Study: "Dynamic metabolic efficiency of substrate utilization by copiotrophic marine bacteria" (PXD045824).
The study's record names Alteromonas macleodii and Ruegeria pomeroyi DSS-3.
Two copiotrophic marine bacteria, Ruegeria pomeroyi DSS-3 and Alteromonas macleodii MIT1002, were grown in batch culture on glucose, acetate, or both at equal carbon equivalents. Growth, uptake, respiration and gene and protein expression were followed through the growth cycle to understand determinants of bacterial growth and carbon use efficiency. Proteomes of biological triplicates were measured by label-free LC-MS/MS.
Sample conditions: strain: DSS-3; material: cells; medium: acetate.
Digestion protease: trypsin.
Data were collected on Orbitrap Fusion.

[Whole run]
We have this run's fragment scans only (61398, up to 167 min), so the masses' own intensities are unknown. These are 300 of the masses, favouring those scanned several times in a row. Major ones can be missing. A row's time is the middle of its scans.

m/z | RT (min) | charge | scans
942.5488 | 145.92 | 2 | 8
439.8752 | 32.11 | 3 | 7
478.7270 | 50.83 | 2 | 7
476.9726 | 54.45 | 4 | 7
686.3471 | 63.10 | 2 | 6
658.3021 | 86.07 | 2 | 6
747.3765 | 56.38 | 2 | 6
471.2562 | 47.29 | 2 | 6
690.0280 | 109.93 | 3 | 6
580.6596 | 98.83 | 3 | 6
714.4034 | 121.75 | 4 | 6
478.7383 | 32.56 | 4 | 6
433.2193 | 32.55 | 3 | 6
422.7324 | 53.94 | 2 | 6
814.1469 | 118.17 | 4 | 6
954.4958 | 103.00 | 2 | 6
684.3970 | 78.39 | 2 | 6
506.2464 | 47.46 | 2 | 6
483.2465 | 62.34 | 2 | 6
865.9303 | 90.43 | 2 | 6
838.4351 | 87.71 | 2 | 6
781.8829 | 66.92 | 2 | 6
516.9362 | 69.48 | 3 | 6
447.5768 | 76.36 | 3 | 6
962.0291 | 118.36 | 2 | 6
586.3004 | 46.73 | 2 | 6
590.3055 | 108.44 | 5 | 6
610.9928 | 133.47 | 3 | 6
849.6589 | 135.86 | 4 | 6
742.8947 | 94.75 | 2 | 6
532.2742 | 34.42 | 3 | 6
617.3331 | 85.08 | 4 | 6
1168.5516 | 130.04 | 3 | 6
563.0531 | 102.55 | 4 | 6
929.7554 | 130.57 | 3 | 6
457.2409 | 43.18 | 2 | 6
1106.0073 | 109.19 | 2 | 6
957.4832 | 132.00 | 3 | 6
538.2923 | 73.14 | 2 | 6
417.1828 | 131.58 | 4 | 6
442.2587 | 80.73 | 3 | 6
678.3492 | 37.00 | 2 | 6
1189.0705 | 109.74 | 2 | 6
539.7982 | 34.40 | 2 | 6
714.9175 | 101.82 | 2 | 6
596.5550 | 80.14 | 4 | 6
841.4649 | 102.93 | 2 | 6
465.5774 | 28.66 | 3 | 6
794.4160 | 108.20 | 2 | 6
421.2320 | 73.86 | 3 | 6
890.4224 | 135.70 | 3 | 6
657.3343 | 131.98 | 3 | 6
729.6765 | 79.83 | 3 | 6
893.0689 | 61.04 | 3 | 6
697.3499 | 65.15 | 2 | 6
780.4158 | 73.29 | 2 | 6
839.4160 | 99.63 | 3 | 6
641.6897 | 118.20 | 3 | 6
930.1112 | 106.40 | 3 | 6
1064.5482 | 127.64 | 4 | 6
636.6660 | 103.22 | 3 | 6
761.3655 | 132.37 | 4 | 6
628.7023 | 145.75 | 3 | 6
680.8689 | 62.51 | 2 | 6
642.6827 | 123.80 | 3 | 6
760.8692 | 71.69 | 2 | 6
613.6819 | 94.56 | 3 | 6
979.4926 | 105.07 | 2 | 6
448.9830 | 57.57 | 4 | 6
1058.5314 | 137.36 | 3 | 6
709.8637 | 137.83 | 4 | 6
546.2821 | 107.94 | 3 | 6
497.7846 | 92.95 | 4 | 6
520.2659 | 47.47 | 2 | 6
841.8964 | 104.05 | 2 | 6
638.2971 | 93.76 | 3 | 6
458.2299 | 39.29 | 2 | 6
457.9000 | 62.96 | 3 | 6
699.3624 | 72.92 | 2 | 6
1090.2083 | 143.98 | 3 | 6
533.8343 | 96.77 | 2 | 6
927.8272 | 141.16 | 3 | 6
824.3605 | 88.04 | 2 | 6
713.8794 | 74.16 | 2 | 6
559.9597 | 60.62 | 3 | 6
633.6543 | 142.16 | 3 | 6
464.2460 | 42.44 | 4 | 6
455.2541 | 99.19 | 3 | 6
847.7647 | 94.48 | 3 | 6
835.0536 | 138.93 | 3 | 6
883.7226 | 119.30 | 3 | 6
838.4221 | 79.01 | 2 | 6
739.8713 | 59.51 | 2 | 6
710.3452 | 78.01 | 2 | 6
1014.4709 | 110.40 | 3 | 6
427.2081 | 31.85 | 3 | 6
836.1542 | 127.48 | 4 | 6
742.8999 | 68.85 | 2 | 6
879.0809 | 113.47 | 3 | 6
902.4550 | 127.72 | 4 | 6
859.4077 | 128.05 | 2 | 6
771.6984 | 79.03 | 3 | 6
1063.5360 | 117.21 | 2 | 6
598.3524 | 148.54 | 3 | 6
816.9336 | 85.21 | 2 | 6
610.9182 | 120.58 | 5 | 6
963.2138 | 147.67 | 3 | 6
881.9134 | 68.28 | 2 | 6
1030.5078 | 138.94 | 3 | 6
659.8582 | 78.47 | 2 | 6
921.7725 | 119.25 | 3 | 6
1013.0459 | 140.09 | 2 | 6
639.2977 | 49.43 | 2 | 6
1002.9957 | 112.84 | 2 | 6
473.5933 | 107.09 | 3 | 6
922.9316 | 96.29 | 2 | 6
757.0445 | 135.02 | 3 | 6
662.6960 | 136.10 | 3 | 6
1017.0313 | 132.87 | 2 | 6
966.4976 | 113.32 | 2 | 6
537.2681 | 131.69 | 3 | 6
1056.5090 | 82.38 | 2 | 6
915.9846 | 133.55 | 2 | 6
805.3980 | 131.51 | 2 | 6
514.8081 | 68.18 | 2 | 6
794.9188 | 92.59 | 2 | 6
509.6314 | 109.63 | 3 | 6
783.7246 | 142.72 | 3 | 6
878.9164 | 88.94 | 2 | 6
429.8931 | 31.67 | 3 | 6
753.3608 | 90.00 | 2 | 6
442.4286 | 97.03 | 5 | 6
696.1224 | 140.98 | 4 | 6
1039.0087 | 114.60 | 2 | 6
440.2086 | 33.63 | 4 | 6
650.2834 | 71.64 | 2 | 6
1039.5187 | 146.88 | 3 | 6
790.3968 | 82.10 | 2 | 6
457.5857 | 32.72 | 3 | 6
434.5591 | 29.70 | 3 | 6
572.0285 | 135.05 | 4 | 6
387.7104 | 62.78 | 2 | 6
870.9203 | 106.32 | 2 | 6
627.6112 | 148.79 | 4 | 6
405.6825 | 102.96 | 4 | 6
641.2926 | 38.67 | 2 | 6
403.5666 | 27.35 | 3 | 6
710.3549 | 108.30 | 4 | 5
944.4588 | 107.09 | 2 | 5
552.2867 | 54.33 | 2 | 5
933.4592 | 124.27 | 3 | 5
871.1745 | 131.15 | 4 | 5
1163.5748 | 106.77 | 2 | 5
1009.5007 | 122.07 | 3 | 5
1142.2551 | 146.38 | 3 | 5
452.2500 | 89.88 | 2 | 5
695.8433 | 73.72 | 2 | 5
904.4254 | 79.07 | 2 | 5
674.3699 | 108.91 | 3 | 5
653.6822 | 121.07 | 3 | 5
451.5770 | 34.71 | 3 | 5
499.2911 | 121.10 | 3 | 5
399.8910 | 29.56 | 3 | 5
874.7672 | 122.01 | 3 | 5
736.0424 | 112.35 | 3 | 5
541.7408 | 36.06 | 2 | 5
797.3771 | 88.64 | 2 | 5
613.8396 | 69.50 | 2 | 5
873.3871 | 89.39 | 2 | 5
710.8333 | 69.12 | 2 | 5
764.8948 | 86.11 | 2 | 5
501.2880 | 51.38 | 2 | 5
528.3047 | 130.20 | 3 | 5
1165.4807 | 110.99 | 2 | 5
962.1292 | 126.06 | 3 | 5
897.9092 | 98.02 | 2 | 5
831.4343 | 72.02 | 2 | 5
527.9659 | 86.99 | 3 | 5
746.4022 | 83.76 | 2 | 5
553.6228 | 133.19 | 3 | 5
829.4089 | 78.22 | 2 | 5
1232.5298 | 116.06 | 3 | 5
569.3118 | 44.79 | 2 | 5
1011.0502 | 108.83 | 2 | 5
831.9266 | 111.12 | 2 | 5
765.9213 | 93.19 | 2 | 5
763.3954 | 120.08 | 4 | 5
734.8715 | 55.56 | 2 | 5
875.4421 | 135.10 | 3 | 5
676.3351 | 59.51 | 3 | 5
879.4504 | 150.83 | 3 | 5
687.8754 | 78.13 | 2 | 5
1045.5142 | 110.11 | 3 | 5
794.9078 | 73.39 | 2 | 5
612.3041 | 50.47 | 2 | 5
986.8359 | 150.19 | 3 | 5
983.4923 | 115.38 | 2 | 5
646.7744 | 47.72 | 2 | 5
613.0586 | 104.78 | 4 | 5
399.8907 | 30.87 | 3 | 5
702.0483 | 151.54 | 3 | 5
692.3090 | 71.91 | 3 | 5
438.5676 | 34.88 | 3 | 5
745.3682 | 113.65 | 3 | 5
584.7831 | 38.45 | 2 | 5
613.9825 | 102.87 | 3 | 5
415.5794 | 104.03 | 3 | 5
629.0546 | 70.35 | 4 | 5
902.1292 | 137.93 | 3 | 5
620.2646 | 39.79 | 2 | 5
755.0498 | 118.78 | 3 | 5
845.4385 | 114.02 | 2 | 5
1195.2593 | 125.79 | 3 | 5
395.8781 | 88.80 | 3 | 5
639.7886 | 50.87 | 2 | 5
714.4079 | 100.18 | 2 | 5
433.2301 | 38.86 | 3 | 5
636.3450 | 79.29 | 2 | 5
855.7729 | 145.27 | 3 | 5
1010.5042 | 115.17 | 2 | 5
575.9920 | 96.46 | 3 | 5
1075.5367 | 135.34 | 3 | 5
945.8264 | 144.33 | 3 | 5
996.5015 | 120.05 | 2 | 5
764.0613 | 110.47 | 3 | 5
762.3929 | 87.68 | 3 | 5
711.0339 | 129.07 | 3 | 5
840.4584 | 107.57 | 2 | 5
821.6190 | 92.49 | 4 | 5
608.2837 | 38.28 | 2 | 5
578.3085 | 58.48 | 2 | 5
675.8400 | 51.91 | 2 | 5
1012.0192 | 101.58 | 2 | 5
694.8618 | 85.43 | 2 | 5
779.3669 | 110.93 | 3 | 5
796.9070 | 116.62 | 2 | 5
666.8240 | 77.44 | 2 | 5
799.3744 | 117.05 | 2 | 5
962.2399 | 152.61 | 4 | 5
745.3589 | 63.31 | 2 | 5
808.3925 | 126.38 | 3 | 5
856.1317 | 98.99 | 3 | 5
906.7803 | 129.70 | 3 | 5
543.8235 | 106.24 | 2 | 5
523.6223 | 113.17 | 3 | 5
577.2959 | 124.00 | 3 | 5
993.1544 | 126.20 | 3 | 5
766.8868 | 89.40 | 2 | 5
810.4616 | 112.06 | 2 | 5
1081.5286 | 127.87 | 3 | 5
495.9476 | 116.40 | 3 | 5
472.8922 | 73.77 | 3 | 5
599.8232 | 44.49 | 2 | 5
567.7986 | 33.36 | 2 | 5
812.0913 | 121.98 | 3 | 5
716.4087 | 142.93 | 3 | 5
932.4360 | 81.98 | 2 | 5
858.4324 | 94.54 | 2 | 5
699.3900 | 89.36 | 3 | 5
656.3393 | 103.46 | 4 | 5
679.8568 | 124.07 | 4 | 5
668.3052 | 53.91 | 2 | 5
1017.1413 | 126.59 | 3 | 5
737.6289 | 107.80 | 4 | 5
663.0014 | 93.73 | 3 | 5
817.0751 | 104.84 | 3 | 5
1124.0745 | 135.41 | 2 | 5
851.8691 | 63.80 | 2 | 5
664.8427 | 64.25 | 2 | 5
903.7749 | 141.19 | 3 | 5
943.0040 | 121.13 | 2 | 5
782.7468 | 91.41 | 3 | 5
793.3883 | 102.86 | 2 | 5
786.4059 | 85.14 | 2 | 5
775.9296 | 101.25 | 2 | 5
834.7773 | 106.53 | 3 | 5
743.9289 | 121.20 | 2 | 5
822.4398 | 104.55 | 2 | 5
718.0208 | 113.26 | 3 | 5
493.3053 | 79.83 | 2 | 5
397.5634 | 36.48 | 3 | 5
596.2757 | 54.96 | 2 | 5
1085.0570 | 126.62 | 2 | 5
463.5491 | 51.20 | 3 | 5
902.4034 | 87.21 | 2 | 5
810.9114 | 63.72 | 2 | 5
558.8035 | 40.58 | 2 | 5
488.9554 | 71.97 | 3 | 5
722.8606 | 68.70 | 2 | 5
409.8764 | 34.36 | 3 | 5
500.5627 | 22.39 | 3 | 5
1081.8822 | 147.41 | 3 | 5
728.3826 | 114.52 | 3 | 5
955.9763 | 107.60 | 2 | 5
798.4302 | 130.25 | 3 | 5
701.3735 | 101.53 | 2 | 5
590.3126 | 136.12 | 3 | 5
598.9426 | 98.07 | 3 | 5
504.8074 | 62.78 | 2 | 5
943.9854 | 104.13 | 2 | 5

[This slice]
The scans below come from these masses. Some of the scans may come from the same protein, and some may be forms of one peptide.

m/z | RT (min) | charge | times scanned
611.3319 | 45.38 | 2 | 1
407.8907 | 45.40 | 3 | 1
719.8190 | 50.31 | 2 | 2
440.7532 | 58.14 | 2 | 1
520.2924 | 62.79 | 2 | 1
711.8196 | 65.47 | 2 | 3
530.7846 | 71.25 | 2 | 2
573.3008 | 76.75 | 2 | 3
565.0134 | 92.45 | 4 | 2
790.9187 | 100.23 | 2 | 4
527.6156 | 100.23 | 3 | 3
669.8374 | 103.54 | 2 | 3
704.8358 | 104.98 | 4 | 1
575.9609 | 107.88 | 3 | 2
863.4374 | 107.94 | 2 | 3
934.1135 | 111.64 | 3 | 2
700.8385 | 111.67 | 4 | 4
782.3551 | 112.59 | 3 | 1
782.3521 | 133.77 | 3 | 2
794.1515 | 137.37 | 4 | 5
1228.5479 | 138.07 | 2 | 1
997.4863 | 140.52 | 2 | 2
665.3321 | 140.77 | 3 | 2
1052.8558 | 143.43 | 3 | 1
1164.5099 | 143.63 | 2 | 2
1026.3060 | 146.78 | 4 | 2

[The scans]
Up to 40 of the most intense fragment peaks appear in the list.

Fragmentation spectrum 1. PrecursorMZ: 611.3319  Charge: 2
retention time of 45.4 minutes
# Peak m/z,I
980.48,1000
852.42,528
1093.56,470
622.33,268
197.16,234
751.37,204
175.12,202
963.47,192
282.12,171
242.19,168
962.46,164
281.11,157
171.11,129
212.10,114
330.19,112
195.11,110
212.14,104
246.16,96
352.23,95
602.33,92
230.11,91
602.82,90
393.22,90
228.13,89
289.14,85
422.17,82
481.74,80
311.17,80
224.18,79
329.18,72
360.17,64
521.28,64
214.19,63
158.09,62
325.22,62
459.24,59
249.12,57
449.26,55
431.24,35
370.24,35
Proposed sequence: KIQTETQFAR, 0.99
Annotated peaks:
y1-NH3	158.09
y1	175.12
int(QT-H2O)	212.10
a2	214.19
b2-H2O	224.18
int(QT)	230.11
b2	242.19
y2	246.16
b3-H2O	352.23
b3	370.24
y3	393.22
y8-H2O^2	481.74
y4	521.28
prec-H2O^2	602.33
prec-NH3^2	602.82
y5	622.33
y6	751.37
y7	852.42
y8-H2O	962.46
y8-NH3	963.47
y8	980.48
y9	1093.56

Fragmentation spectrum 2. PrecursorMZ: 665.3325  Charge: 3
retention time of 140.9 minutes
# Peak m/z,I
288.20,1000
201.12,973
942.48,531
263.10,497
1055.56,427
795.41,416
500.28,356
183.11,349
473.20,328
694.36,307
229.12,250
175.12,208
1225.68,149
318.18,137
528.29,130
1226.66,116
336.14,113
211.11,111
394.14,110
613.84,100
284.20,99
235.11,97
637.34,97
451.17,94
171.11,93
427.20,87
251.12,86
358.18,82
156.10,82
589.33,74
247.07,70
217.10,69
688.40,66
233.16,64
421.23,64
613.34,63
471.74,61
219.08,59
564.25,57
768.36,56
Proposed sequence: EVFDMFGILFTGHPDLR, 0.99
Annotated peaks:
int(GI)	171.11
y1	175.12
a2	201.12
b2-H2O	211.11
int(DM-CO)	219.08
b2	229.12
int(FD-CO)	235.11
int(DM)	247.07
int(FD)	263.10
int(GIL)	284.20
y2	288.20
int(FGI)	318.18
int(MFG)	336.14
b3-H2O	358.18
int(FDM)	394.14
int(DMFG)	451.17
y8^2	471.74
b4-H2O	473.20
y4	500.28
y9^2	528.29
y11^2	613.34
y5	637.34
y6	694.36
y7	795.41
y8	942.48
y9	1055.56
y11	1225.68

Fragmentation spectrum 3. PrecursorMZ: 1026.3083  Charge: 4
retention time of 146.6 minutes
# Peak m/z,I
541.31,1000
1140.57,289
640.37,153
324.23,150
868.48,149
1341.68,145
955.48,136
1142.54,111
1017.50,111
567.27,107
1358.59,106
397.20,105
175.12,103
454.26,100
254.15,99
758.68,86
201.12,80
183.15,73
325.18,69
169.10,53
Proposed sequence: no confident match

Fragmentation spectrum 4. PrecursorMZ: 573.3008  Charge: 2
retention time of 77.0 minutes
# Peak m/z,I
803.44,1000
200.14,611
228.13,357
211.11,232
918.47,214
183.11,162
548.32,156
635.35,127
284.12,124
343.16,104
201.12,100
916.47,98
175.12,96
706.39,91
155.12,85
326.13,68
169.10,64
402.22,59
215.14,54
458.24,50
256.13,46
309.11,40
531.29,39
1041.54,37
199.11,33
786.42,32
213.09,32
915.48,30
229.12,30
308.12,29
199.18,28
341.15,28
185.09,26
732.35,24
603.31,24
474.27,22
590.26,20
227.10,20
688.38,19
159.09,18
Proposed sequence: NLDPASPYLR, 0.99
Annotated peaks:
int(PA)	169.10
y1	175.12
int(SP)	185.09
a2	200.14
int(LD-CO)	201.12
b2-NH3	211.11
int(DP)	213.09
b2	228.13
int(LD)	229.12
int(PAS)	256.13
int(DPA)	284.12
b3-NH3	326.13
b3	343.16
y7^2	402.22
y4-NH3	531.29
y4	548.32
y5	635.35
y6-H2O	688.38
y6	706.39
y7	803.44
y8	918.47

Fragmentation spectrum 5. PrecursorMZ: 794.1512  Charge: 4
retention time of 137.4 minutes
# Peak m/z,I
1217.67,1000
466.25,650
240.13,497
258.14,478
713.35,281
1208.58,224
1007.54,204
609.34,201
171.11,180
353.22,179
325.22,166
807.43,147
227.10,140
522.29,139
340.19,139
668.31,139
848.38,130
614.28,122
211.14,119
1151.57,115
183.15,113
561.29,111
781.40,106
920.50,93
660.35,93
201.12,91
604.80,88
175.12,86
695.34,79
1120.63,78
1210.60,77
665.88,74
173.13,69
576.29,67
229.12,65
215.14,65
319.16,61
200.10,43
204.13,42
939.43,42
Proposed sequence: QAEVDAVPELVTLLGSDEVGPC(cam)LISDPGHR, 0.90
Annotated peaks:
y1	175.12
b2	200.10
int(LGS-H2O)	240.13
int(LGS)	258.14
int(PEL)	340.19
y4	466.25
y10^2	576.29
y11^2	604.80
b6	614.28
y6	668.31
b7-H2O	695.34
b7	713.35
y7	781.40
y16^2	848.38
b9	939.43
y10	1151.57
y11	1208.58

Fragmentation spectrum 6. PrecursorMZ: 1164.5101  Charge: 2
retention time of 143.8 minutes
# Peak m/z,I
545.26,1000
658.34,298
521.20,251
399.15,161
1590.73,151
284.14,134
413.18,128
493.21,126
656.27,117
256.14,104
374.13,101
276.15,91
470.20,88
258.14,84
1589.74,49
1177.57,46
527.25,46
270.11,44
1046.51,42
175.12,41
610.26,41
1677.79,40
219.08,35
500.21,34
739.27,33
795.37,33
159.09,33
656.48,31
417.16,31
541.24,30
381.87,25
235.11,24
Proposed sequence: (pyro)-QFDFMSPWEGADYILPGDEK, 0.90
Annotated peaks:
imm W	159.09
int(MS)	219.08
int(PW-CO)	256.14
y2-H2O	258.14
int(PGD)	270.11
y2	276.15
int(PW)	284.14
b3	374.13
int(PGDE)	399.15
int(PWE)	413.18
int(PWEG)	470.20
a4	493.21
int(SPWE)	500.21
b4	521.20
y5-H2O	527.25
int(PWEGA)	541.24
y5	545.26
int(PWEGAD)	656.27
y6	658.34
b6	739.27
y14^2	795.37
y11	1177.57
y14	1589.74

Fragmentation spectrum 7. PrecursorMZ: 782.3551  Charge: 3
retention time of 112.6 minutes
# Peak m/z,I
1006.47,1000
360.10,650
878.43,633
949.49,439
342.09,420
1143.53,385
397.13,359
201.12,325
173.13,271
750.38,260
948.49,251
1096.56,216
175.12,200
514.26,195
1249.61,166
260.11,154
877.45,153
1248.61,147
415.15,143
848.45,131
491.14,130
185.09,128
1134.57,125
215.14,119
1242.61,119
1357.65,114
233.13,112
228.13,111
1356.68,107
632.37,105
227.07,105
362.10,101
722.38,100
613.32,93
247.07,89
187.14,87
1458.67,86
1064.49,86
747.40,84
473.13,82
Proposed sequence: EDDMVPSITDVHPSANWFER, 0.90
Annotated peaks:
y1	175.12
int(PS)	185.09
int(IT-CO)	187.14
int(IT)	215.14
b2-H2O	227.07
int(DM)	247.07
b3-H2O	342.09
b3	360.10
int(DDM)	362.10
b4-H2O	473.13
b4	491.14
int(PSITDV)	613.32
y15^2	878.43
y8	1006.47
y9	1143.53
y10	1242.61
y12	1458.67
Looks chimeric with: TVINWAQNAEIFR, 2+, precursor 781.41. Ions: b2 201.12, y7 877.45, y8 948.49, y9 1134.57, y10 1248.61

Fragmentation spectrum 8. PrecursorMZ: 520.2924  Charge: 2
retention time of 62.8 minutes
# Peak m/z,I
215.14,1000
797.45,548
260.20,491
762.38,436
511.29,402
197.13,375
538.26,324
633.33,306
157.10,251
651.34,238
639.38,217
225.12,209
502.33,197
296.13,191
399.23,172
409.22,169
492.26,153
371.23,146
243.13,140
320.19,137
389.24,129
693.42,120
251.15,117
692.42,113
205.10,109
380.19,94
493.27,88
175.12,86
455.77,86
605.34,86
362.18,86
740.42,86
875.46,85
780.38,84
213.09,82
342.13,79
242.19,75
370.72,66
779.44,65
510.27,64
Proposed sequence: ELGTHLELK, 0.99
Annotated peaks:
a2	215.14
b2-H2O	225.12
y2-H2O	242.19
b2	243.13
int(HL)	251.15
y2	260.20
int(GTH)	296.13
y5^2	320.19
int(HLE-H2O)	362.18
y6^2	370.72
y3-H2O	371.23
int(HLE)	380.19
y3	389.24
y7^2	399.23
int(LGTH)	409.22
y8^2	455.77
int(HLEL)	493.27
a5	510.27
prec-H2O^2	511.29
b5	538.26
b6-H2O	633.33
y5	639.38
b6	651.34
y6	740.42
b7-H2O	762.38
y7-H2O	779.44
b7	780.38
y7	797.45
b8-H2O	875.46

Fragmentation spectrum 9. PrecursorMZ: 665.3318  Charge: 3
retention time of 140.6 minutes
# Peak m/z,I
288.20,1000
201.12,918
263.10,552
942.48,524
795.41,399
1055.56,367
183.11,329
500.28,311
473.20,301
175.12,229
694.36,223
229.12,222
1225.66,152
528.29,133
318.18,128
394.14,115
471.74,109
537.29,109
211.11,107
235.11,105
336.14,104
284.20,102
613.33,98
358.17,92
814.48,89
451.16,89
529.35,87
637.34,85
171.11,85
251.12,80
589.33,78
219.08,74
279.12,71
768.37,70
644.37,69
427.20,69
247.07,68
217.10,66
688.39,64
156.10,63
The same precursor as scan 2 and at about the same time. Shared peaks include scan 2's y6, y7, y8, y8^2, y9, y9^2, y11 and y11^2.
Proposed sequence: EVFDMFGILFTGHPDLR, 0.99
Annotated peaks:
int(GI)	171.11
y1	175.12
a2	201.12
b2-H2O	211.11
int(DM-CO)	219.08
b2	229.12
int(FD-CO)	235.11
int(DM)	247.07
int(MF-CO)	251.12
int(FD)	263.10
int(MF)	279.12
int(GIL)	284.20
y2	288.20
int(FGI)	318.18
int(MFG)	336.14
b3-H2O	358.17
int(FDM)	394.14
int(DMFG)	451.16
y8^2	471.74
b4-H2O	473.20
y4	500.28
y9^2	528.29
y11^2	613.33
y5	637.34
y6	694.36
y7	795.41
y8	942.48
y9	1055.56
y11	1225.66

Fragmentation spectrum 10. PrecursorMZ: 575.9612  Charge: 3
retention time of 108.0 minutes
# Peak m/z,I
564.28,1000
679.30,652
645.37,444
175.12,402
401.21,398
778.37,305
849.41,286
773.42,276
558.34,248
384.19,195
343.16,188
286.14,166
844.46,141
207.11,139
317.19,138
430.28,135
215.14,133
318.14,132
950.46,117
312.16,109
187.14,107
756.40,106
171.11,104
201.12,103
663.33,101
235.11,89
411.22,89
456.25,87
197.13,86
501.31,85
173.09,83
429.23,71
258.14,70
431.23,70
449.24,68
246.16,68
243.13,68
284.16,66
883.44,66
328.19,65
Proposed sequence: FSTLVDITAVDYPER, 0.99
Annotated peaks:
int(AV)	171.11
int(TA)	173.09
y1	175.12
int(TL-CO)	187.14
int(TL-H2O)	197.13
a2	207.11
int(TL)	215.14
b2	235.11
b3-H2O	318.14
int(LVD)	328.19
y3-NH3	384.19
y3	401.21
int(TLVD)	429.23
b4-H2O	431.23
b4	449.24
y4	564.28
b6	663.33
y5	679.30
y6	778.37
y7	849.41
y8	950.46
Looks chimeric with: DGLGIIENAAQSGALAAR, 3+, precursor 576.31. Ions: y2 246.16, b3 286.14, y3 317.19, b4 343.16, y4 430.28, b5 456.25, y5 501.31, y6 558.34, y7 645.37, y8 773.42, y9 844.46

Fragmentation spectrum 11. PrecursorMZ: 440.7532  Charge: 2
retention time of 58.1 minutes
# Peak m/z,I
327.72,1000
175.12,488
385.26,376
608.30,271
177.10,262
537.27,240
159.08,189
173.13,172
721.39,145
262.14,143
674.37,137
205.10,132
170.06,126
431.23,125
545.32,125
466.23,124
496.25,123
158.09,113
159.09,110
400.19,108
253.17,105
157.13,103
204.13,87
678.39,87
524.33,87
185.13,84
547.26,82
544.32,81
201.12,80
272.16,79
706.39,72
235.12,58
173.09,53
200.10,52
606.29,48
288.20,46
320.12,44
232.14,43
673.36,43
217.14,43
Proposed sequence: (pyro)-QDIRPLR, 0.95
Annotated peaks:
y1-NH3	158.09
y1	175.12
y2	288.20
y5^2	327.72
y3	385.26
b4	496.25
y4-NH3	524.33
a6	678.39
b6	706.39

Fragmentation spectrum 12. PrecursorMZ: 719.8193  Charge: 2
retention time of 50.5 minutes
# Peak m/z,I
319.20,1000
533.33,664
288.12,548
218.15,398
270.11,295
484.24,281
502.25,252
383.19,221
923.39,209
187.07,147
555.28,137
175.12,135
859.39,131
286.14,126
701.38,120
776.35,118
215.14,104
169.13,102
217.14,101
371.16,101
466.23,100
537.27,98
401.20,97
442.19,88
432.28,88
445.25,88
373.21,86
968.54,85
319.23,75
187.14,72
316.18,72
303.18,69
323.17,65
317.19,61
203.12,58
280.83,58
Proposed sequence: EGVMVM(ox)SEDQAAR, 0.90
Annotated peaks:
y1	175.12
b2	187.07
b3	286.14
y3	317.19
y4	445.25
y7	776.35
y8-CH4SO	859.39
y8	923.39

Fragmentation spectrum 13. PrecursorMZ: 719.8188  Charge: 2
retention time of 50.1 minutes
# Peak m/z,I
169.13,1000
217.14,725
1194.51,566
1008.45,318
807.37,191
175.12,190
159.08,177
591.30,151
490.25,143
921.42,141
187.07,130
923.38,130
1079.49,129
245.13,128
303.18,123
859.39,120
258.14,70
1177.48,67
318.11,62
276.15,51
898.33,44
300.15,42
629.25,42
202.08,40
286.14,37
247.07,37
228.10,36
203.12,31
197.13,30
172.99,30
Same precursor as scan 12 and at about the same time. The peaks in common include scan 12's b2, b3, y1 and y8.
Proposed sequence: EGVMVM(ox)SEDQAAR, 0.90
Annotated peaks:
a2	159.08
y1	175.12
b2	187.07
a3	258.14
b3	286.14
y8-CH4SO	859.39
y8	923.38

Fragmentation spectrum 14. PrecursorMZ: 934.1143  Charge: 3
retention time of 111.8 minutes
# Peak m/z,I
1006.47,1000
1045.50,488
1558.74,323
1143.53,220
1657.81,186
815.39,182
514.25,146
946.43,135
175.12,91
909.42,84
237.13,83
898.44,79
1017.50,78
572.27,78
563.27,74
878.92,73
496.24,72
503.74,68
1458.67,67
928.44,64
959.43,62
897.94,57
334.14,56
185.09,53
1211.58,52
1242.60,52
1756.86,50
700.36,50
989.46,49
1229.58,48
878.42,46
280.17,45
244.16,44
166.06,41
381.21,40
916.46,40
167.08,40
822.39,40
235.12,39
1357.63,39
Relative to scan 7, the neutral mass is about 455.28 Da heavier. Shared peaks include scan 7's y1, y8, y9, y10, y12 and y15^2. Moved by the same mass: that scan's b3 to 815.39 (b7 here), b4 to 946.43 (b8 here).
Proposed sequence: VSIREDDMVPSITDVHPSANWFER, 0.99
Annotated peaks:
int(PS-H2O)	167.08
y1	175.12
int(PS)	185.09
int(HP)	235.12
int(VH)	237.13
y8^2	503.74
b9-H2O^2	514.25
b10-NH3^2	563.27
y9^2	572.27
b6	700.36
b7	815.39
y6	822.39
y15^2	878.42
y15^2+i	878.92
b16^2	897.94
b16^2+i	898.44
y7	909.42
prec-NH3^3	928.44
b8	946.43
y8	1006.47
a9	1017.50
b9	1045.50
y9	1143.53
b11-H2O	1211.58
b11	1229.58
y10	1242.60
y11	1357.63
y12	1458.67
b14	1558.74
b15	1657.81

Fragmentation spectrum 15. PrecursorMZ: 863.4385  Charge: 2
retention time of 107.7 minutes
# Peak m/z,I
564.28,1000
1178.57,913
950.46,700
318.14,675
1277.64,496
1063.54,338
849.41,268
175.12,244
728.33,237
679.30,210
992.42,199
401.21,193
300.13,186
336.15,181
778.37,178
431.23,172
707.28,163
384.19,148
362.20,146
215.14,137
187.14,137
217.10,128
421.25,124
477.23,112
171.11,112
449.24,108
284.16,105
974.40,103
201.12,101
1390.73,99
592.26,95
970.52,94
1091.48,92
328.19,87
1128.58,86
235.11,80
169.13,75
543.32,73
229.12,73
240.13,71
Same neutral mass as scan 10, in a different charge state and at about the same time. The peaks in common include that scan's b2, b4, y1, y4, y5, y6, y7 and y8.
Proposed sequence: FSTLVDITAVDYPER, 0.99
Annotated peaks:
int(AV)	171.11
y1	175.12
int(TL-CO)	187.14
int(DI-CO)	201.12
int(TL)	215.14
b2-H2O	217.10
int(DI)	229.12
b2	235.11
b3-H2O	318.14
int(LVD)	328.19
b3	336.15
y3-NH3	384.19
a4	421.25
b4-H2O	431.23
b4	449.24
y4	564.28
y5	679.30
y6	778.37
y7	849.41
y8	950.46
y9	1063.54
y10	1178.57
y11	1277.64
y12	1390.73
Looks chimeric with: VKVNDGPFEGFDGMVEGVDDDSQK, 3+, precursor 862.05. Ions: y3 362.20, y4 477.23, y5 592.26, y6 707.28, y9 992.42, y10 1091.48

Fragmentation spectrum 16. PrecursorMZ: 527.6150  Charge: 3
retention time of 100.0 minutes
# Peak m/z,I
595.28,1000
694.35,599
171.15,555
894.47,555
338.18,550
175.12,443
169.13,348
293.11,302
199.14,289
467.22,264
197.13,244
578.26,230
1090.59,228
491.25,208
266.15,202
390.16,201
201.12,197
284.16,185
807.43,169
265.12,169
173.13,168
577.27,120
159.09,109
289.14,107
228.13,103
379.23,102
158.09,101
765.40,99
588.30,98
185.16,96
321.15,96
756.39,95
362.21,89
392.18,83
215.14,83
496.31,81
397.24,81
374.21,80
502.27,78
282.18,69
Proposed sequence: VVYEPVSLVQEYR, 0.99
Annotated peaks:
y1-NH3	158.09
int(PV-CO)	169.13
a2	171.15
int(SL-CO)	173.13
y1	175.12
int(PV)	197.13
b2	199.14
int(SL)	201.12
int(VQ)	228.13
int(YE-CO)	265.12
int(PVS-H2O)	266.15
int(PVS)	284.16
y4-H2O^2	289.14
int(YE)	293.11
y2-NH3	321.15
y2	338.18
b3	362.21
int(YEP)	390.16
int(VYE)	392.18
int(PVSL)	397.24
y3	467.22
b4	491.25
int(PVSLV)	496.31
y4-H2O	577.27
y4-NH3	578.26
b5	588.30
y4	595.28
y5	694.35
b7-H2O	756.39
y6	807.43
y7	894.47
y9	1090.59

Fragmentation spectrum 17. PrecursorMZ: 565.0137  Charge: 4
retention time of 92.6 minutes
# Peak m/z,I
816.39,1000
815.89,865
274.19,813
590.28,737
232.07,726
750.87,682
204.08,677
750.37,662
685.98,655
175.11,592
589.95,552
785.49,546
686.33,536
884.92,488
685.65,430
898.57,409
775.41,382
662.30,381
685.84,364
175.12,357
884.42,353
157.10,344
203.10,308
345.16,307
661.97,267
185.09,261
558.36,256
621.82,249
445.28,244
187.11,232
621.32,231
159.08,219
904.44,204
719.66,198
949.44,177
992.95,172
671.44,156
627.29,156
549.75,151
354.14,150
Proposed sequence: TTASEHMEEFYRPFQEVR, 0.99
Annotated peaks:
a2	175.11
y1	175.12
b2-H2O	185.09
b2	203.10
y2	274.19
int(SEH)	354.14
y13^3	589.95
y13^3+i	590.28
y9^2	621.32
y9^2+i	621.82
y15^3	661.97
y15^3+i	662.30
y16^3	685.65
y10^2	685.84
y16^3+i	685.98
y11^2	750.37
y11^2+i	750.87
y6	775.41
y12^2	815.89
y12^2+i	816.39
y13^2	884.42
y13^2+i	884.92

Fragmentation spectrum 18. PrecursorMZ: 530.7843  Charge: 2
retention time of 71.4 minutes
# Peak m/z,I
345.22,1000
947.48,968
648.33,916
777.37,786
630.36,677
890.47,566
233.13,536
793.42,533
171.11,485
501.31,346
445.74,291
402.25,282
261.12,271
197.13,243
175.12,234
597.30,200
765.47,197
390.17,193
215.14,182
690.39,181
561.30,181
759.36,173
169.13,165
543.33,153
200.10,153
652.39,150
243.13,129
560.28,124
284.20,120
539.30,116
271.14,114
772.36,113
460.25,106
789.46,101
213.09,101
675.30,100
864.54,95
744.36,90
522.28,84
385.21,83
Proposed sequence: IGLESTDLRG, 0.99
Annotated peaks:
b2	171.11
int(LE-CO)	215.14
int(LE)	243.13
b3	284.20
y3	345.22
y4	460.25
y5	561.30
y6	648.33
y7-H2O	759.36
y7	777.37
y9	947.48
Looks chimeric with: GIPYEVGVAR, 2+, precursor 530.79. Ions: y1 175.12, y4 402.25, y5 501.31, y6 630.36, y7 793.42, y8 890.47

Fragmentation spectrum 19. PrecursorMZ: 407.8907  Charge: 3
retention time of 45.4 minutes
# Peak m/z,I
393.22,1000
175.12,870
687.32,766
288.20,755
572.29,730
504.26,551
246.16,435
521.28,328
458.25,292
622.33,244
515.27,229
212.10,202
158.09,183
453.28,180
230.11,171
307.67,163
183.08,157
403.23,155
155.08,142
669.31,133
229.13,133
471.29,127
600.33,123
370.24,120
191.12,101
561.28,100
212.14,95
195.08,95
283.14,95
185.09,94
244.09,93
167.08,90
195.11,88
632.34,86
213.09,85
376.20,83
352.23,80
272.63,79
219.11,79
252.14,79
The same neutral mass as scan 1, in a different charge state and at about the same time. The peaks in common include scan 1's b3, y1, y2, y3, y4 and y5.
Proposed sequence: KIQTETQFAR, 0.99
Annotated peaks:
y1-NH3	158.09
y1	175.12
int(FA-CO)	191.12
int(QT-H2O)	212.10
int(FA)	219.11
y2-NH3	229.13
int(QT)	230.11
y2	246.16
b3-H2O	352.23
b3	370.24
y3	393.22
b4-H2O	453.28
b4	471.29
b9-H2O^2	515.27
y4	521.28
b5	600.33
y5	622.33

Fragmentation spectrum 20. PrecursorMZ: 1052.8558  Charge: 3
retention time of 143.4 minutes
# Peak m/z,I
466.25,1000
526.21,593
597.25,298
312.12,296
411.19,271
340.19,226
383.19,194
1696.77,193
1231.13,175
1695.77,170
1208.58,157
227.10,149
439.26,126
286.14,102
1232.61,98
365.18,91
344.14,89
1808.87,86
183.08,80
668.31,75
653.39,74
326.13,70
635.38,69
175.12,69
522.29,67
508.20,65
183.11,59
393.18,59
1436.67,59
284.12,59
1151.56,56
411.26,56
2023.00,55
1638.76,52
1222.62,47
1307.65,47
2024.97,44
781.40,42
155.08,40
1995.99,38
Relative to scan 5, this peptide measures about 17.03 Da lighter. Recurring here: that scan's y1, y4, y6, y7, y10 and y11. Moved by the same mass: that scan's b2 to 183.08, b6 to 597.25.
Proposed sequence: (pyro)-QAEVDAVPELVTLLGSDEVGPC(cam)LISDPGHR, 0.99
Annotated peaks:
a2	155.08
y1	175.12
b2	183.08
int(PE)	227.10
a3	284.12
int(VDA)	286.14
b3	312.12
int(EVD-H2O)	326.13
int(PEL)	340.19
int(EVD)	344.14
a4	383.19
b4-H2O	393.18
b4	411.19
int(VPEL)	439.26
y4	466.25
b5-H2O	508.20
b5	526.21
b6	597.25
int(PELVTL)	653.39
y6	668.31
y7	781.40
y10	1151.56
y11	1208.58
y23-NH3^2	1222.62
y23^2	1231.13
y12	1307.65
y15	1638.76
y16	1695.77
y16+i	1696.77
y17	1808.87
y19	2023.00

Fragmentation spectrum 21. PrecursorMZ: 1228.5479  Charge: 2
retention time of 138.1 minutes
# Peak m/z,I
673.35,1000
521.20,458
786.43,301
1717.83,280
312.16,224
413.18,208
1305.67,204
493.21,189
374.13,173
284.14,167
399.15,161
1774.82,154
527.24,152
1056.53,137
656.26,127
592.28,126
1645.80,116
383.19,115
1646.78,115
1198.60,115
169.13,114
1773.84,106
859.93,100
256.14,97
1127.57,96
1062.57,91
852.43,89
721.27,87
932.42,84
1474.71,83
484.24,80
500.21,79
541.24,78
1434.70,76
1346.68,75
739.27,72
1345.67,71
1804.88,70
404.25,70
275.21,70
Compared with scan 6, the neutral mass is about 128.08 Da heavier. Shared peaks include scan 6's b3, b4 and b6. Shifted by that mass: scan 6's y11 to 1305.67 (y12 here), y14 to 1717.83 (y15 here).
Proposed sequence: (pyro)-QFDFMSPWEGADYILPGDEKK, 0.90
Annotated peaks:
int(PW-CO)	256.14
y2	275.21
int(PW)	284.14
b3	374.13
int(LPGD)	383.19
int(PGDE)	399.15
y3	404.25
int(PWE)	413.18
a4	493.21
int(SPWE)	500.21
b4	521.20
int(PGDEK)	527.24
int(PWEGAD)	656.26
y6	673.35
b6-H2O	721.27
b6	739.27
y7	786.43
y9	1062.57
y12	1305.67
y13	1434.70
y15	1717.83
y16	1804.88

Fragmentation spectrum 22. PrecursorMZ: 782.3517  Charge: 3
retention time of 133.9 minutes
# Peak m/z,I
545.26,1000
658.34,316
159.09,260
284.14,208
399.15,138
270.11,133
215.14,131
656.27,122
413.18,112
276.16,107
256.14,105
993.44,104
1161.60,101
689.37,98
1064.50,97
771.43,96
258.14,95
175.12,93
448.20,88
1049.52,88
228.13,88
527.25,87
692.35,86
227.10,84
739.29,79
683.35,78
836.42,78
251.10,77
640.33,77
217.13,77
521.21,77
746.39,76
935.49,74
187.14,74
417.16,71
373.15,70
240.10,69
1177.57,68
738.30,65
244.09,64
Compared with scan 6, the neutral mass is about 17.03 Da heavier. The peaks in common include that scan's y2, y5, y6 and y11.
Proposed sequence: QFDFMSPWEGADYILPGDEK, 0.90
Annotated peaks:
imm W	159.09
int(GAD)	244.09
int(PW-CO)	256.14
y2-H2O	258.14
int(PGD)	270.11
y2	276.16
int(PW)	284.14
int(PGDE)	399.15
int(PWE)	413.18
y4	448.20
b4-NH3	521.21
y5-H2O	527.25
y5	545.26
y6-H2O	640.33
int(PWEGAD)	656.27
y6	658.34
b6-H2O	738.30
y7	771.43
y9	1049.52
y11	1177.57

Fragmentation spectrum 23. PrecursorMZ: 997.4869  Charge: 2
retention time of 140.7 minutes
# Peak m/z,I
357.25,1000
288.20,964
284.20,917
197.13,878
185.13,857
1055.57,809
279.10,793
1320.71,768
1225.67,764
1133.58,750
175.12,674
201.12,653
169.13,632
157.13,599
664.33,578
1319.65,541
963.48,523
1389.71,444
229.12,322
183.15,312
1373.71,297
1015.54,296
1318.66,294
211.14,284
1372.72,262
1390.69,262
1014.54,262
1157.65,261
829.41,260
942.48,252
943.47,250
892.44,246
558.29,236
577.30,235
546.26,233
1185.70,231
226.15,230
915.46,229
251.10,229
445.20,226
The same neutral mass as scan 9, in a different charge state and at about the same time. Recurring here: that scan's b2, y1, y2, y8 and y11.
Proposed sequence: EVFDMFGILFTGHPDLR, 0.90
Annotated peaks:
y1	175.12
a2	201.12
b2	229.12
int(GIL)	284.20
y2	288.20
y8	942.48
y11	1225.67

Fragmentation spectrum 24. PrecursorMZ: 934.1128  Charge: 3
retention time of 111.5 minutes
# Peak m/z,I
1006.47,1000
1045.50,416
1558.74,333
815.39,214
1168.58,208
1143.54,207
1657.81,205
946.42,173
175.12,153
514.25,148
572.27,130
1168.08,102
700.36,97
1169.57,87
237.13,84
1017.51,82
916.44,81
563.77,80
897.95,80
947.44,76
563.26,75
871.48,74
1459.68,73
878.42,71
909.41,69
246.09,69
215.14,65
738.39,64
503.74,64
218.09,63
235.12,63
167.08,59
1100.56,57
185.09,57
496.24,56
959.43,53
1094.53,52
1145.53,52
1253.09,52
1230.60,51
The same precursor as scan 14 and at about the same time. Recurring here: that scan's b16^2, y1, y7, y8, y8^2, y9, y9^2 and y15^2.
Proposed sequence: VSIREDDMVPSITDVHPSANWFER, 0.90
Annotated peaks:
int(PS-H2O)	167.08
y1	175.12
int(PS)	185.09
int(IT)	215.14
int(HP)	235.12
int(VH)	237.13
y8^2	503.74
b9-H2O^2	514.25
b10-NH3^2	563.26
b10-NH3^2+i	563.77
y9^2	572.27
b6	700.36
b7	815.39
y15^2	878.42
b16^2	897.95
y7	909.41
b8	946.42
y8	1006.47
a9	1017.51
b9	1045.50
y9	1143.54
b14	1558.74
b15	1657.81

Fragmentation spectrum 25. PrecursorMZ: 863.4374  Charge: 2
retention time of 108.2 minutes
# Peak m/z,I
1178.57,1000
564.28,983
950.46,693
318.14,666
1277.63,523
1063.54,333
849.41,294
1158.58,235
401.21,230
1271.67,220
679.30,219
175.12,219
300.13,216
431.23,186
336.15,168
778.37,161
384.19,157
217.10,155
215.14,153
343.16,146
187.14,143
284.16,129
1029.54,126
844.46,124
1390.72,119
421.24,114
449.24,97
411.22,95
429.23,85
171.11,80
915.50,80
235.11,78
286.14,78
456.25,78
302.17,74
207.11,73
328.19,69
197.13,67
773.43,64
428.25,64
The same neutral mass as scan 10, in a different charge state and at about the same time. Shared peaks include that scan's b4, y1, y3, y4, y5, y6, y7 and y8.
Proposed sequence: FSTLVDITAVDYPER, 0.99
Annotated peaks:
int(AV)	171.11
y1	175.12
int(TL-CO)	187.14
int(TL-H2O)	197.13
a2	207.11
int(TL)	215.14
b2-H2O	217.10
b2	235.11
int(STL-H2O)	284.16
int(AVD)	286.14
int(STL)	302.17
b3-H2O	318.14
int(LVD)	328.19
b3	336.15
y3-NH3	384.19
y3	401.21
a4	421.24
int(TLVD)	429.23
b4-H2O	431.23
b4	449.24
y4	564.28
y5	679.30
y6	778.37
y7	849.41
y8	950.46
y9	1063.54
y10	1178.57
y11	1277.63
y12	1390.72

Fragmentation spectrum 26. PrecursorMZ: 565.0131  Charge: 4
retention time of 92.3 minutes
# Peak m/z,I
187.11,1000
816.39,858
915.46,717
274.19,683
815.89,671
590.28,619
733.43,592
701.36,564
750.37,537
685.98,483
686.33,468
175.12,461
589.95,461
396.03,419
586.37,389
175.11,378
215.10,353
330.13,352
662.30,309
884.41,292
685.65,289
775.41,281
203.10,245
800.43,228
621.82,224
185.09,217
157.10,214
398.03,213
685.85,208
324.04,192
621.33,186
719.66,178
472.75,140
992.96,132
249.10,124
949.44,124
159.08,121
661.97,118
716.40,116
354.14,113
The same precursor as scan 17 and at about the same time. Shared peaks include scan 17's y6, y9^2, y10^2, y11^2, y12^2, y13^2, y13^3 and y16^3.
Proposed sequence: TTASEHMEEFYRPFQEVR, 0.99
Annotated peaks:
a2	175.11
y1	175.12
b2-H2O	185.09
b2	203.10
y2	274.19
int(SEH)	354.14
y13^3	589.95
y13^3+i	590.28
y9^2	621.33
y9^2+i	621.82
y16^3	685.65
y10^2	685.85
y16^3+i	685.98
y11^2	750.37
y6	775.41
y12^2	815.89
y12^2+i	816.39
y13^2	884.41

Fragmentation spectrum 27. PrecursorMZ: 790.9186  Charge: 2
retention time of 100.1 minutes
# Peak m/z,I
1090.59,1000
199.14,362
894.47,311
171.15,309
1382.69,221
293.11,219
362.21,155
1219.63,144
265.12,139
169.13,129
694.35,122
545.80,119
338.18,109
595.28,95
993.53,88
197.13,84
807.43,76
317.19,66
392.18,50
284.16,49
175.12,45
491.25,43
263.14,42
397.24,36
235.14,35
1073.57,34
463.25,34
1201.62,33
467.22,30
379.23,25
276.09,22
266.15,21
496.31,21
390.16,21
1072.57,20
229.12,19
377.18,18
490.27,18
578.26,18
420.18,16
The same neutral mass as scan 16, in a different charge state and at about the same time. The peaks in common include scan 16's y1, y2, y3, y4, y5, y6, y7 and y9.
Proposed sequence: VVYEPVSLVQEYR, 0.99
Annotated peaks:
int(PV-CO)	169.13
a2	171.15
y1	175.12
int(PV)	197.13
b2	199.14
int(VY-CO)	235.14
int(VY)	263.14
int(YE-CO)	265.12
int(PVS-H2O)	266.15
int(PVS)	284.16
int(YE)	293.11
y2	338.18
b3	362.21
int(YEP)	390.16
int(VYE)	392.18
int(PVSL)	397.24
a4	463.25
y3	467.22
b4	491.25
int(PVSLV)	496.31
y9^2	545.80
y4-NH3	578.26
y4	595.28
y5	694.35
y6	807.43
y7	894.47
y8	993.53
y9-H2O	1072.57
y9-NH3	1073.57
y9	1090.59
y10-H2O	1201.62
y10	1219.63
y11	1382.69

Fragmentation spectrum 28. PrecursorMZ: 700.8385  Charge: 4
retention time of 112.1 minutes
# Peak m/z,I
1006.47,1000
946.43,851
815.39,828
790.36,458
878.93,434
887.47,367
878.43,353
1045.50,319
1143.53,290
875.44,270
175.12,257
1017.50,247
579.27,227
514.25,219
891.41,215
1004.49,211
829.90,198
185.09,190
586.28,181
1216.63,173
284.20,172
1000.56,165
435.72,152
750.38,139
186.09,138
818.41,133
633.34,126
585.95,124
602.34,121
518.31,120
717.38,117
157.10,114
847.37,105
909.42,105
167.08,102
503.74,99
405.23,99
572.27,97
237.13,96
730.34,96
Same neutral mass as scan 14, in a different charge state and at about the same time. Recurring here: that scan's b9, y1, y7, y8, y8^2, y9, y9^2 and y15^2.
Proposed sequence: VSIREDDMVPSITDVHPSANWFER, 0.90
Annotated peaks:
int(PS-CO)	157.10
int(PS-H2O)	167.08
y1	175.12
int(PS)	185.09
int(AN)	186.09
int(VH)	237.13
y8^2	503.74
b9-H2O^2	514.25
y9^2	572.27
y15^3	585.95
y15^3+i	586.28
b7	815.39
y14^2	829.90
y15^2	878.43
y15^2+i	878.93
y7-H2O	891.41
y7	909.42
b8	946.43
y8	1006.47
a9	1017.50
b9	1045.50
y9	1143.53

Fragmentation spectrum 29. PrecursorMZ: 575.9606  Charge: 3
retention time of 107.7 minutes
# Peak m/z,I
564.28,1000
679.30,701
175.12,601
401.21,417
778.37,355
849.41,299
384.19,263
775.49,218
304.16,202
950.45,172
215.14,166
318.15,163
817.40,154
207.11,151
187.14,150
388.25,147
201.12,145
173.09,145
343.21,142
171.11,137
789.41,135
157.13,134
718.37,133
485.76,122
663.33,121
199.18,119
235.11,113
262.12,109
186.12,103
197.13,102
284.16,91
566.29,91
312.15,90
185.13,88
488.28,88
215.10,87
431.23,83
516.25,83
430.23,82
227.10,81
Same neutral mass as scan 25, at another charge and at about the same time. The peaks in common include scan 25's b2, y1, y3, y4, y5, y6, y7 and y8.
Proposed sequence: FSTLVDITAVDYPER, 0.99
Annotated peaks:
int(AV)	171.11
int(TA)	173.09
y1	175.12
int(TL-CO)	187.14
int(TL-H2O)	197.13
a2	207.11
int(VD)	215.10
int(TL)	215.14
int(PE)	227.10
b2	235.11
y2	304.16
b3-H2O	318.15
y3-NH3	384.19
y3	401.21
b4-H2O	431.23
y4	564.28
b6	663.33
y5	679.30
y6	778.37
y7	849.41
y8	950.45

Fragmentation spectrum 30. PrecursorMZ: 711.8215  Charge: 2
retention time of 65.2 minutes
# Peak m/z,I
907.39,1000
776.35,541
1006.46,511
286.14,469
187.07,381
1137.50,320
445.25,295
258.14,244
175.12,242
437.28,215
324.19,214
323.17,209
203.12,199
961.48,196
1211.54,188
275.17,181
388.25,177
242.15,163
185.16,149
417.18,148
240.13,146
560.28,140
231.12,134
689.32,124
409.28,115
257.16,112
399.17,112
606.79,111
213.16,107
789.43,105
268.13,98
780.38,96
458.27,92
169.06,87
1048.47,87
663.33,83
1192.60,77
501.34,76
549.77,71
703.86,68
Compared with scan 13, the neutral mass is about 15.99 Da lighter. The peaks in common include scan 13's b2, b3 and y1. Moved by the same mass: that scan's y8 to 907.39.
Proposed sequence: EGVMVMSEDQAAR, 0.99
Annotated peaks:
b2-H2O	169.06
y1	175.12
b2	187.07
int(VM-CO)	203.12
int(VM)	231.12
a3	258.14
b3-H2O	268.13
b3	286.14
b4-H2O	399.17
b4	417.18
y4	445.25
y5	560.28
y6	689.32
y7	776.35
y8	907.39
y9	1006.46
y10	1137.50

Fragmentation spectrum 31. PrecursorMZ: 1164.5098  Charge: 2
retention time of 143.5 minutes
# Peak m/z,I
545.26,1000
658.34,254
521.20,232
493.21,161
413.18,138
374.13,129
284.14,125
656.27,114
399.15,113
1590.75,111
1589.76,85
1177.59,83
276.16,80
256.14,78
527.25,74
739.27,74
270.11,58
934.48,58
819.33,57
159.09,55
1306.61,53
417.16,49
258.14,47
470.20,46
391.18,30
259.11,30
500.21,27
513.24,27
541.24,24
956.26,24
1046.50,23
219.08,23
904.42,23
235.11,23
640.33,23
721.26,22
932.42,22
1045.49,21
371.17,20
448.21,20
The same precursor as scan 6 and at about the same time. The peaks in common include scan 6's b3, b4, b6, y2, y5, y6 and y14.
Proposed sequence: (pyro)-QFDFMSPWEGADYILPGDEK, 0.99
Annotated peaks:
imm W	159.09
int(MS)	219.08
int(PW-CO)	256.14
y2-H2O	258.14
b2	259.11
int(PGD)	270.11
y2	276.16
int(PW)	284.14
b3	374.13
y3	391.18
int(PGDE)	399.15
int(PWE)	413.18
y4	448.21
int(PWEG)	470.20
a4	493.21
int(SPWE)	500.21
b4	521.20
y5-H2O	527.25
int(PWEGA)	541.24
y5	545.26
y6-H2O	640.33
int(PWEGAD)	656.27
y6	658.34
b6-H2O	721.26
b6	739.27
y16^2	904.42
y12	1306.61
y14	1589.76

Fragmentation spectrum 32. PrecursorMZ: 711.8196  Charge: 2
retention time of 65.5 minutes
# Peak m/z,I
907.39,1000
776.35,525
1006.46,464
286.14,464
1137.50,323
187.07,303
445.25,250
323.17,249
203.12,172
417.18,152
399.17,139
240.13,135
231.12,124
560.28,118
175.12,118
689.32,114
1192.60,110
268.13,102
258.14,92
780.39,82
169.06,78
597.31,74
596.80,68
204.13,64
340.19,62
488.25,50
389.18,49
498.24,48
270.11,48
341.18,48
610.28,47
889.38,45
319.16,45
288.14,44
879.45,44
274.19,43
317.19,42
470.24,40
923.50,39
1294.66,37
The same precursor as scan 30 and at about the same time. The peaks in common include scan 30's y1, y4, y5, y6, y7, y8, y9 and y10.
Proposed sequence: EGVMVMSEDQAAR, 0.99
Annotated peaks:
b2-H2O	169.06
y1	175.12
b2	187.07
int(VM-CO)	203.12
int(VM)	231.12
a3	258.14
b3-H2O	268.13
b3	286.14
int(GVM)	288.14
y3	317.19
a4	389.18
b4-H2O	399.17
b4	417.18
y4	445.25
b5-H2O	498.24
y5	560.28
y11-NH3^2	610.28
y6	689.32
y7	776.35
y8-H2O	889.38
y8	907.39
y9	1006.46
y10	1137.50

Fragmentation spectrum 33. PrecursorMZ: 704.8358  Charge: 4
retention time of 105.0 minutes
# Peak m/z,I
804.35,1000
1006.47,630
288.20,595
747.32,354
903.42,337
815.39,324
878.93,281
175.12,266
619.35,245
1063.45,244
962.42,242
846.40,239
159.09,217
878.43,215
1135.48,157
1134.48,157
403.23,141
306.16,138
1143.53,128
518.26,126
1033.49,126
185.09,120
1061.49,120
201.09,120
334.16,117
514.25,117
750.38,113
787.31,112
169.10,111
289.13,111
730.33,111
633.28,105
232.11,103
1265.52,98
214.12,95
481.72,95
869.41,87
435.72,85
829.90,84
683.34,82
Relative to scan 28, the neutral mass is about 15.99 Da heavier. The peaks in common include scan 28's b7, y1, y8, y9, y14^2 and y15^2. Moved by the same mass: that scan's b8 to 962.42, b9 to 1061.49.
Proposed sequence: VSIREDDM(ox)VPSITDVHPSANWFER, 0.90
Annotated peaks:
imm W	159.09
b2-H2O	169.10
y1	175.12
b8^2	481.72
int(PSITD)	514.25
b7	815.39
y14^2	829.90
y15-H2O^2	869.41
y15^2	878.43
y15^2+i	878.93
b8	962.42
y8	1006.47
b19^2	1033.49
b9	1061.49
y9	1143.53
Looks chimeric with: AAAEGAEFVMAC(cam)VGNDDDLR, 3+, precursor 704.31. Ions: b3 214.12, y2 288.20, y3 403.23, y4 518.26, y5 633.28, b8 747.32, y7 804.35, b9 846.40, y8 903.42, y9 1063.45, y10 1134.48, y11 1265.52

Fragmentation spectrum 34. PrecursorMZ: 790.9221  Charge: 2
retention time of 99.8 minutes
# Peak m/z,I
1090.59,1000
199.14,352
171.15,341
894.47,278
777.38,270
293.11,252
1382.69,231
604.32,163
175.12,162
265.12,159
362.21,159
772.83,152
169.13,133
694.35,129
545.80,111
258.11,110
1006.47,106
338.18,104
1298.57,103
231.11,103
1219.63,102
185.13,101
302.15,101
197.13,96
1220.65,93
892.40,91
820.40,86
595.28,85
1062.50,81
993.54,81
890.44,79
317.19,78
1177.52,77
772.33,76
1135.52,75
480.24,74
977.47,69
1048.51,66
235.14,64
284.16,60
The same neutral mass as scan 16, in a different charge state and at about the same time. The peaks in common include that scan's b2, b3, y1, y2, y4, y5, y7 and y9.
Proposed sequence: VVYEPVSLVQEYR, 0.99
Annotated peaks:
int(PV-CO)	169.13
a2	171.15
y1	175.12
int(PV)	197.13
b2	199.14
int(QE)	258.11
int(YE-CO)	265.12
int(PVS)	284.16
int(YE)	293.11
y2	338.18
b3	362.21
y9^2	545.80
y4	595.28
y5	694.35
y7	894.47
y8	993.54
y9	1090.59
y10	1219.63
y11	1382.69

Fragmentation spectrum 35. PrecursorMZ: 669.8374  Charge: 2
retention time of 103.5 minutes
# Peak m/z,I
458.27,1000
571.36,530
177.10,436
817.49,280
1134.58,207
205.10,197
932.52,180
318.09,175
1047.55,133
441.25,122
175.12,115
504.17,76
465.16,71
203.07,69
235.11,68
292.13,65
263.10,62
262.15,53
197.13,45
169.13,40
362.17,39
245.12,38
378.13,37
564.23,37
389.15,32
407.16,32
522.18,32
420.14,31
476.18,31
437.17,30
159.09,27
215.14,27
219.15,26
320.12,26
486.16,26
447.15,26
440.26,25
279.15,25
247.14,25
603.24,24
Proposed sequence: GFSDDFVIPVSR, 0.99
Annotated peaks:
int(PV-CO)	169.13
y1	175.12
a2	177.10
int(PV)	197.13
int(SD)	203.07
b2	205.10
int(FV-CO)	219.15
int(FS)	235.11
y2-NH3	245.12
int(FV)	247.14
y2	262.15
int(DF)	263.10
b3	292.13
int(SDD)	318.09
int(DFV)	362.17
int(DDF)	378.13
b4-H2O	389.15
b4	407.16
y4-H2O	440.26
y4-NH3	441.25
y4	458.27
int(FSDD)	465.16
b5-H2O	504.17
b5	522.18
y5	571.36
y7	817.49
y8	932.52
y9	1047.55
y10	1134.58

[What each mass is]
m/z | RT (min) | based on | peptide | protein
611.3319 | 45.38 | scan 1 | KIQTETQFAR | metAA
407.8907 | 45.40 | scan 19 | KIQTETQFAR | metAA
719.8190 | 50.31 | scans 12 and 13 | EGVMVM(ox)SEDQAAR | metAA
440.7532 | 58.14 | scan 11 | (pyro)-QDIRPLR | metAA
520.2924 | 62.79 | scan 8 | ELGTHLELK | nuoC
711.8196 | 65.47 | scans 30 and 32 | EGVMVMSEDQAAR | metAA
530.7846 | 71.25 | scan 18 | IGLESTDLRG | metAA
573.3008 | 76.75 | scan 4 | NLDPASPYLR | metAA
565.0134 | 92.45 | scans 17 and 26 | TTASEHMEEFYRPFQEVR | metAA
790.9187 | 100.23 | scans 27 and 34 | VVYEPVSLVQEYR | nuoC
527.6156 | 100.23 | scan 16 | VVYEPVSLVQEYR | nuoC
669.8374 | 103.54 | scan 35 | GFSDDFVIPVSR | metAA
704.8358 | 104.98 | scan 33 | VSIREDDM(ox)VPSITDVHPSANWFER | nuoC
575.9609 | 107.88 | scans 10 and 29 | FSTLVDITAVDYPER | nuoC
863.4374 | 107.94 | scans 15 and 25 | FSTLVDITAVDYPER | nuoC
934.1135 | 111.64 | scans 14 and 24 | VSIREDDMVPSITDVHPSANWFER | nuoC
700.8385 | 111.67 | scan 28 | VSIREDDMVPSITDVHPSANWFER | nuoC
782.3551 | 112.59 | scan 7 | EDDMVPSITDVHPSANWFER | nuoC
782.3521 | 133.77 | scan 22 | QFDFMSPWEGADYILPGDEK | nuoC
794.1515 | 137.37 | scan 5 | QAEVDAVPELVTLLGSDEVGPC(cam)LISDPGHR | metAA
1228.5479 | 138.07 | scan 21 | (pyro)-QFDFMSPWEGADYILPGDEKK | nuoC
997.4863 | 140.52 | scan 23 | EVFDMFGILFTGHPDLR | nuoC
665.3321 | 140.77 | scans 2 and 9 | EVFDMFGILFTGHPDLR | nuoC
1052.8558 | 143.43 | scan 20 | (pyro)-QAEVDAVPELVTLLGSDEVGPC(cam)LISDPGHR | metAA
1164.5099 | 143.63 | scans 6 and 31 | (pyro)-QFDFMSPWEGADYILPGDEK | nuoC
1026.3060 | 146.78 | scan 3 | unlabelled | -

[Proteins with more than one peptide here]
- Scans 1, 4, 5, 11, 12, 13, 17, 18, 19, 20, 26, 30, 32 and 35: 8 peptides of Homoserine O-acetyltransferase (metAA, Q5LSN6). These scans cover residues 18-37, 47-56, 79-96, 172-193, 199-228 and 303-312 of its 312 residues.
- Scans 2, 6, 7, 8, 9, 10, 14, 15, 16, 21, 22, 23, 24, 25, 27, 28, 29, 31, 33 and 34: 8 peptides of NADH-quinone oxidoreductase subunit C (nuoC, Q5LPR5). These scans cover residues 7-15, 54-68, 91-131 and 165-198 of its 200 residues.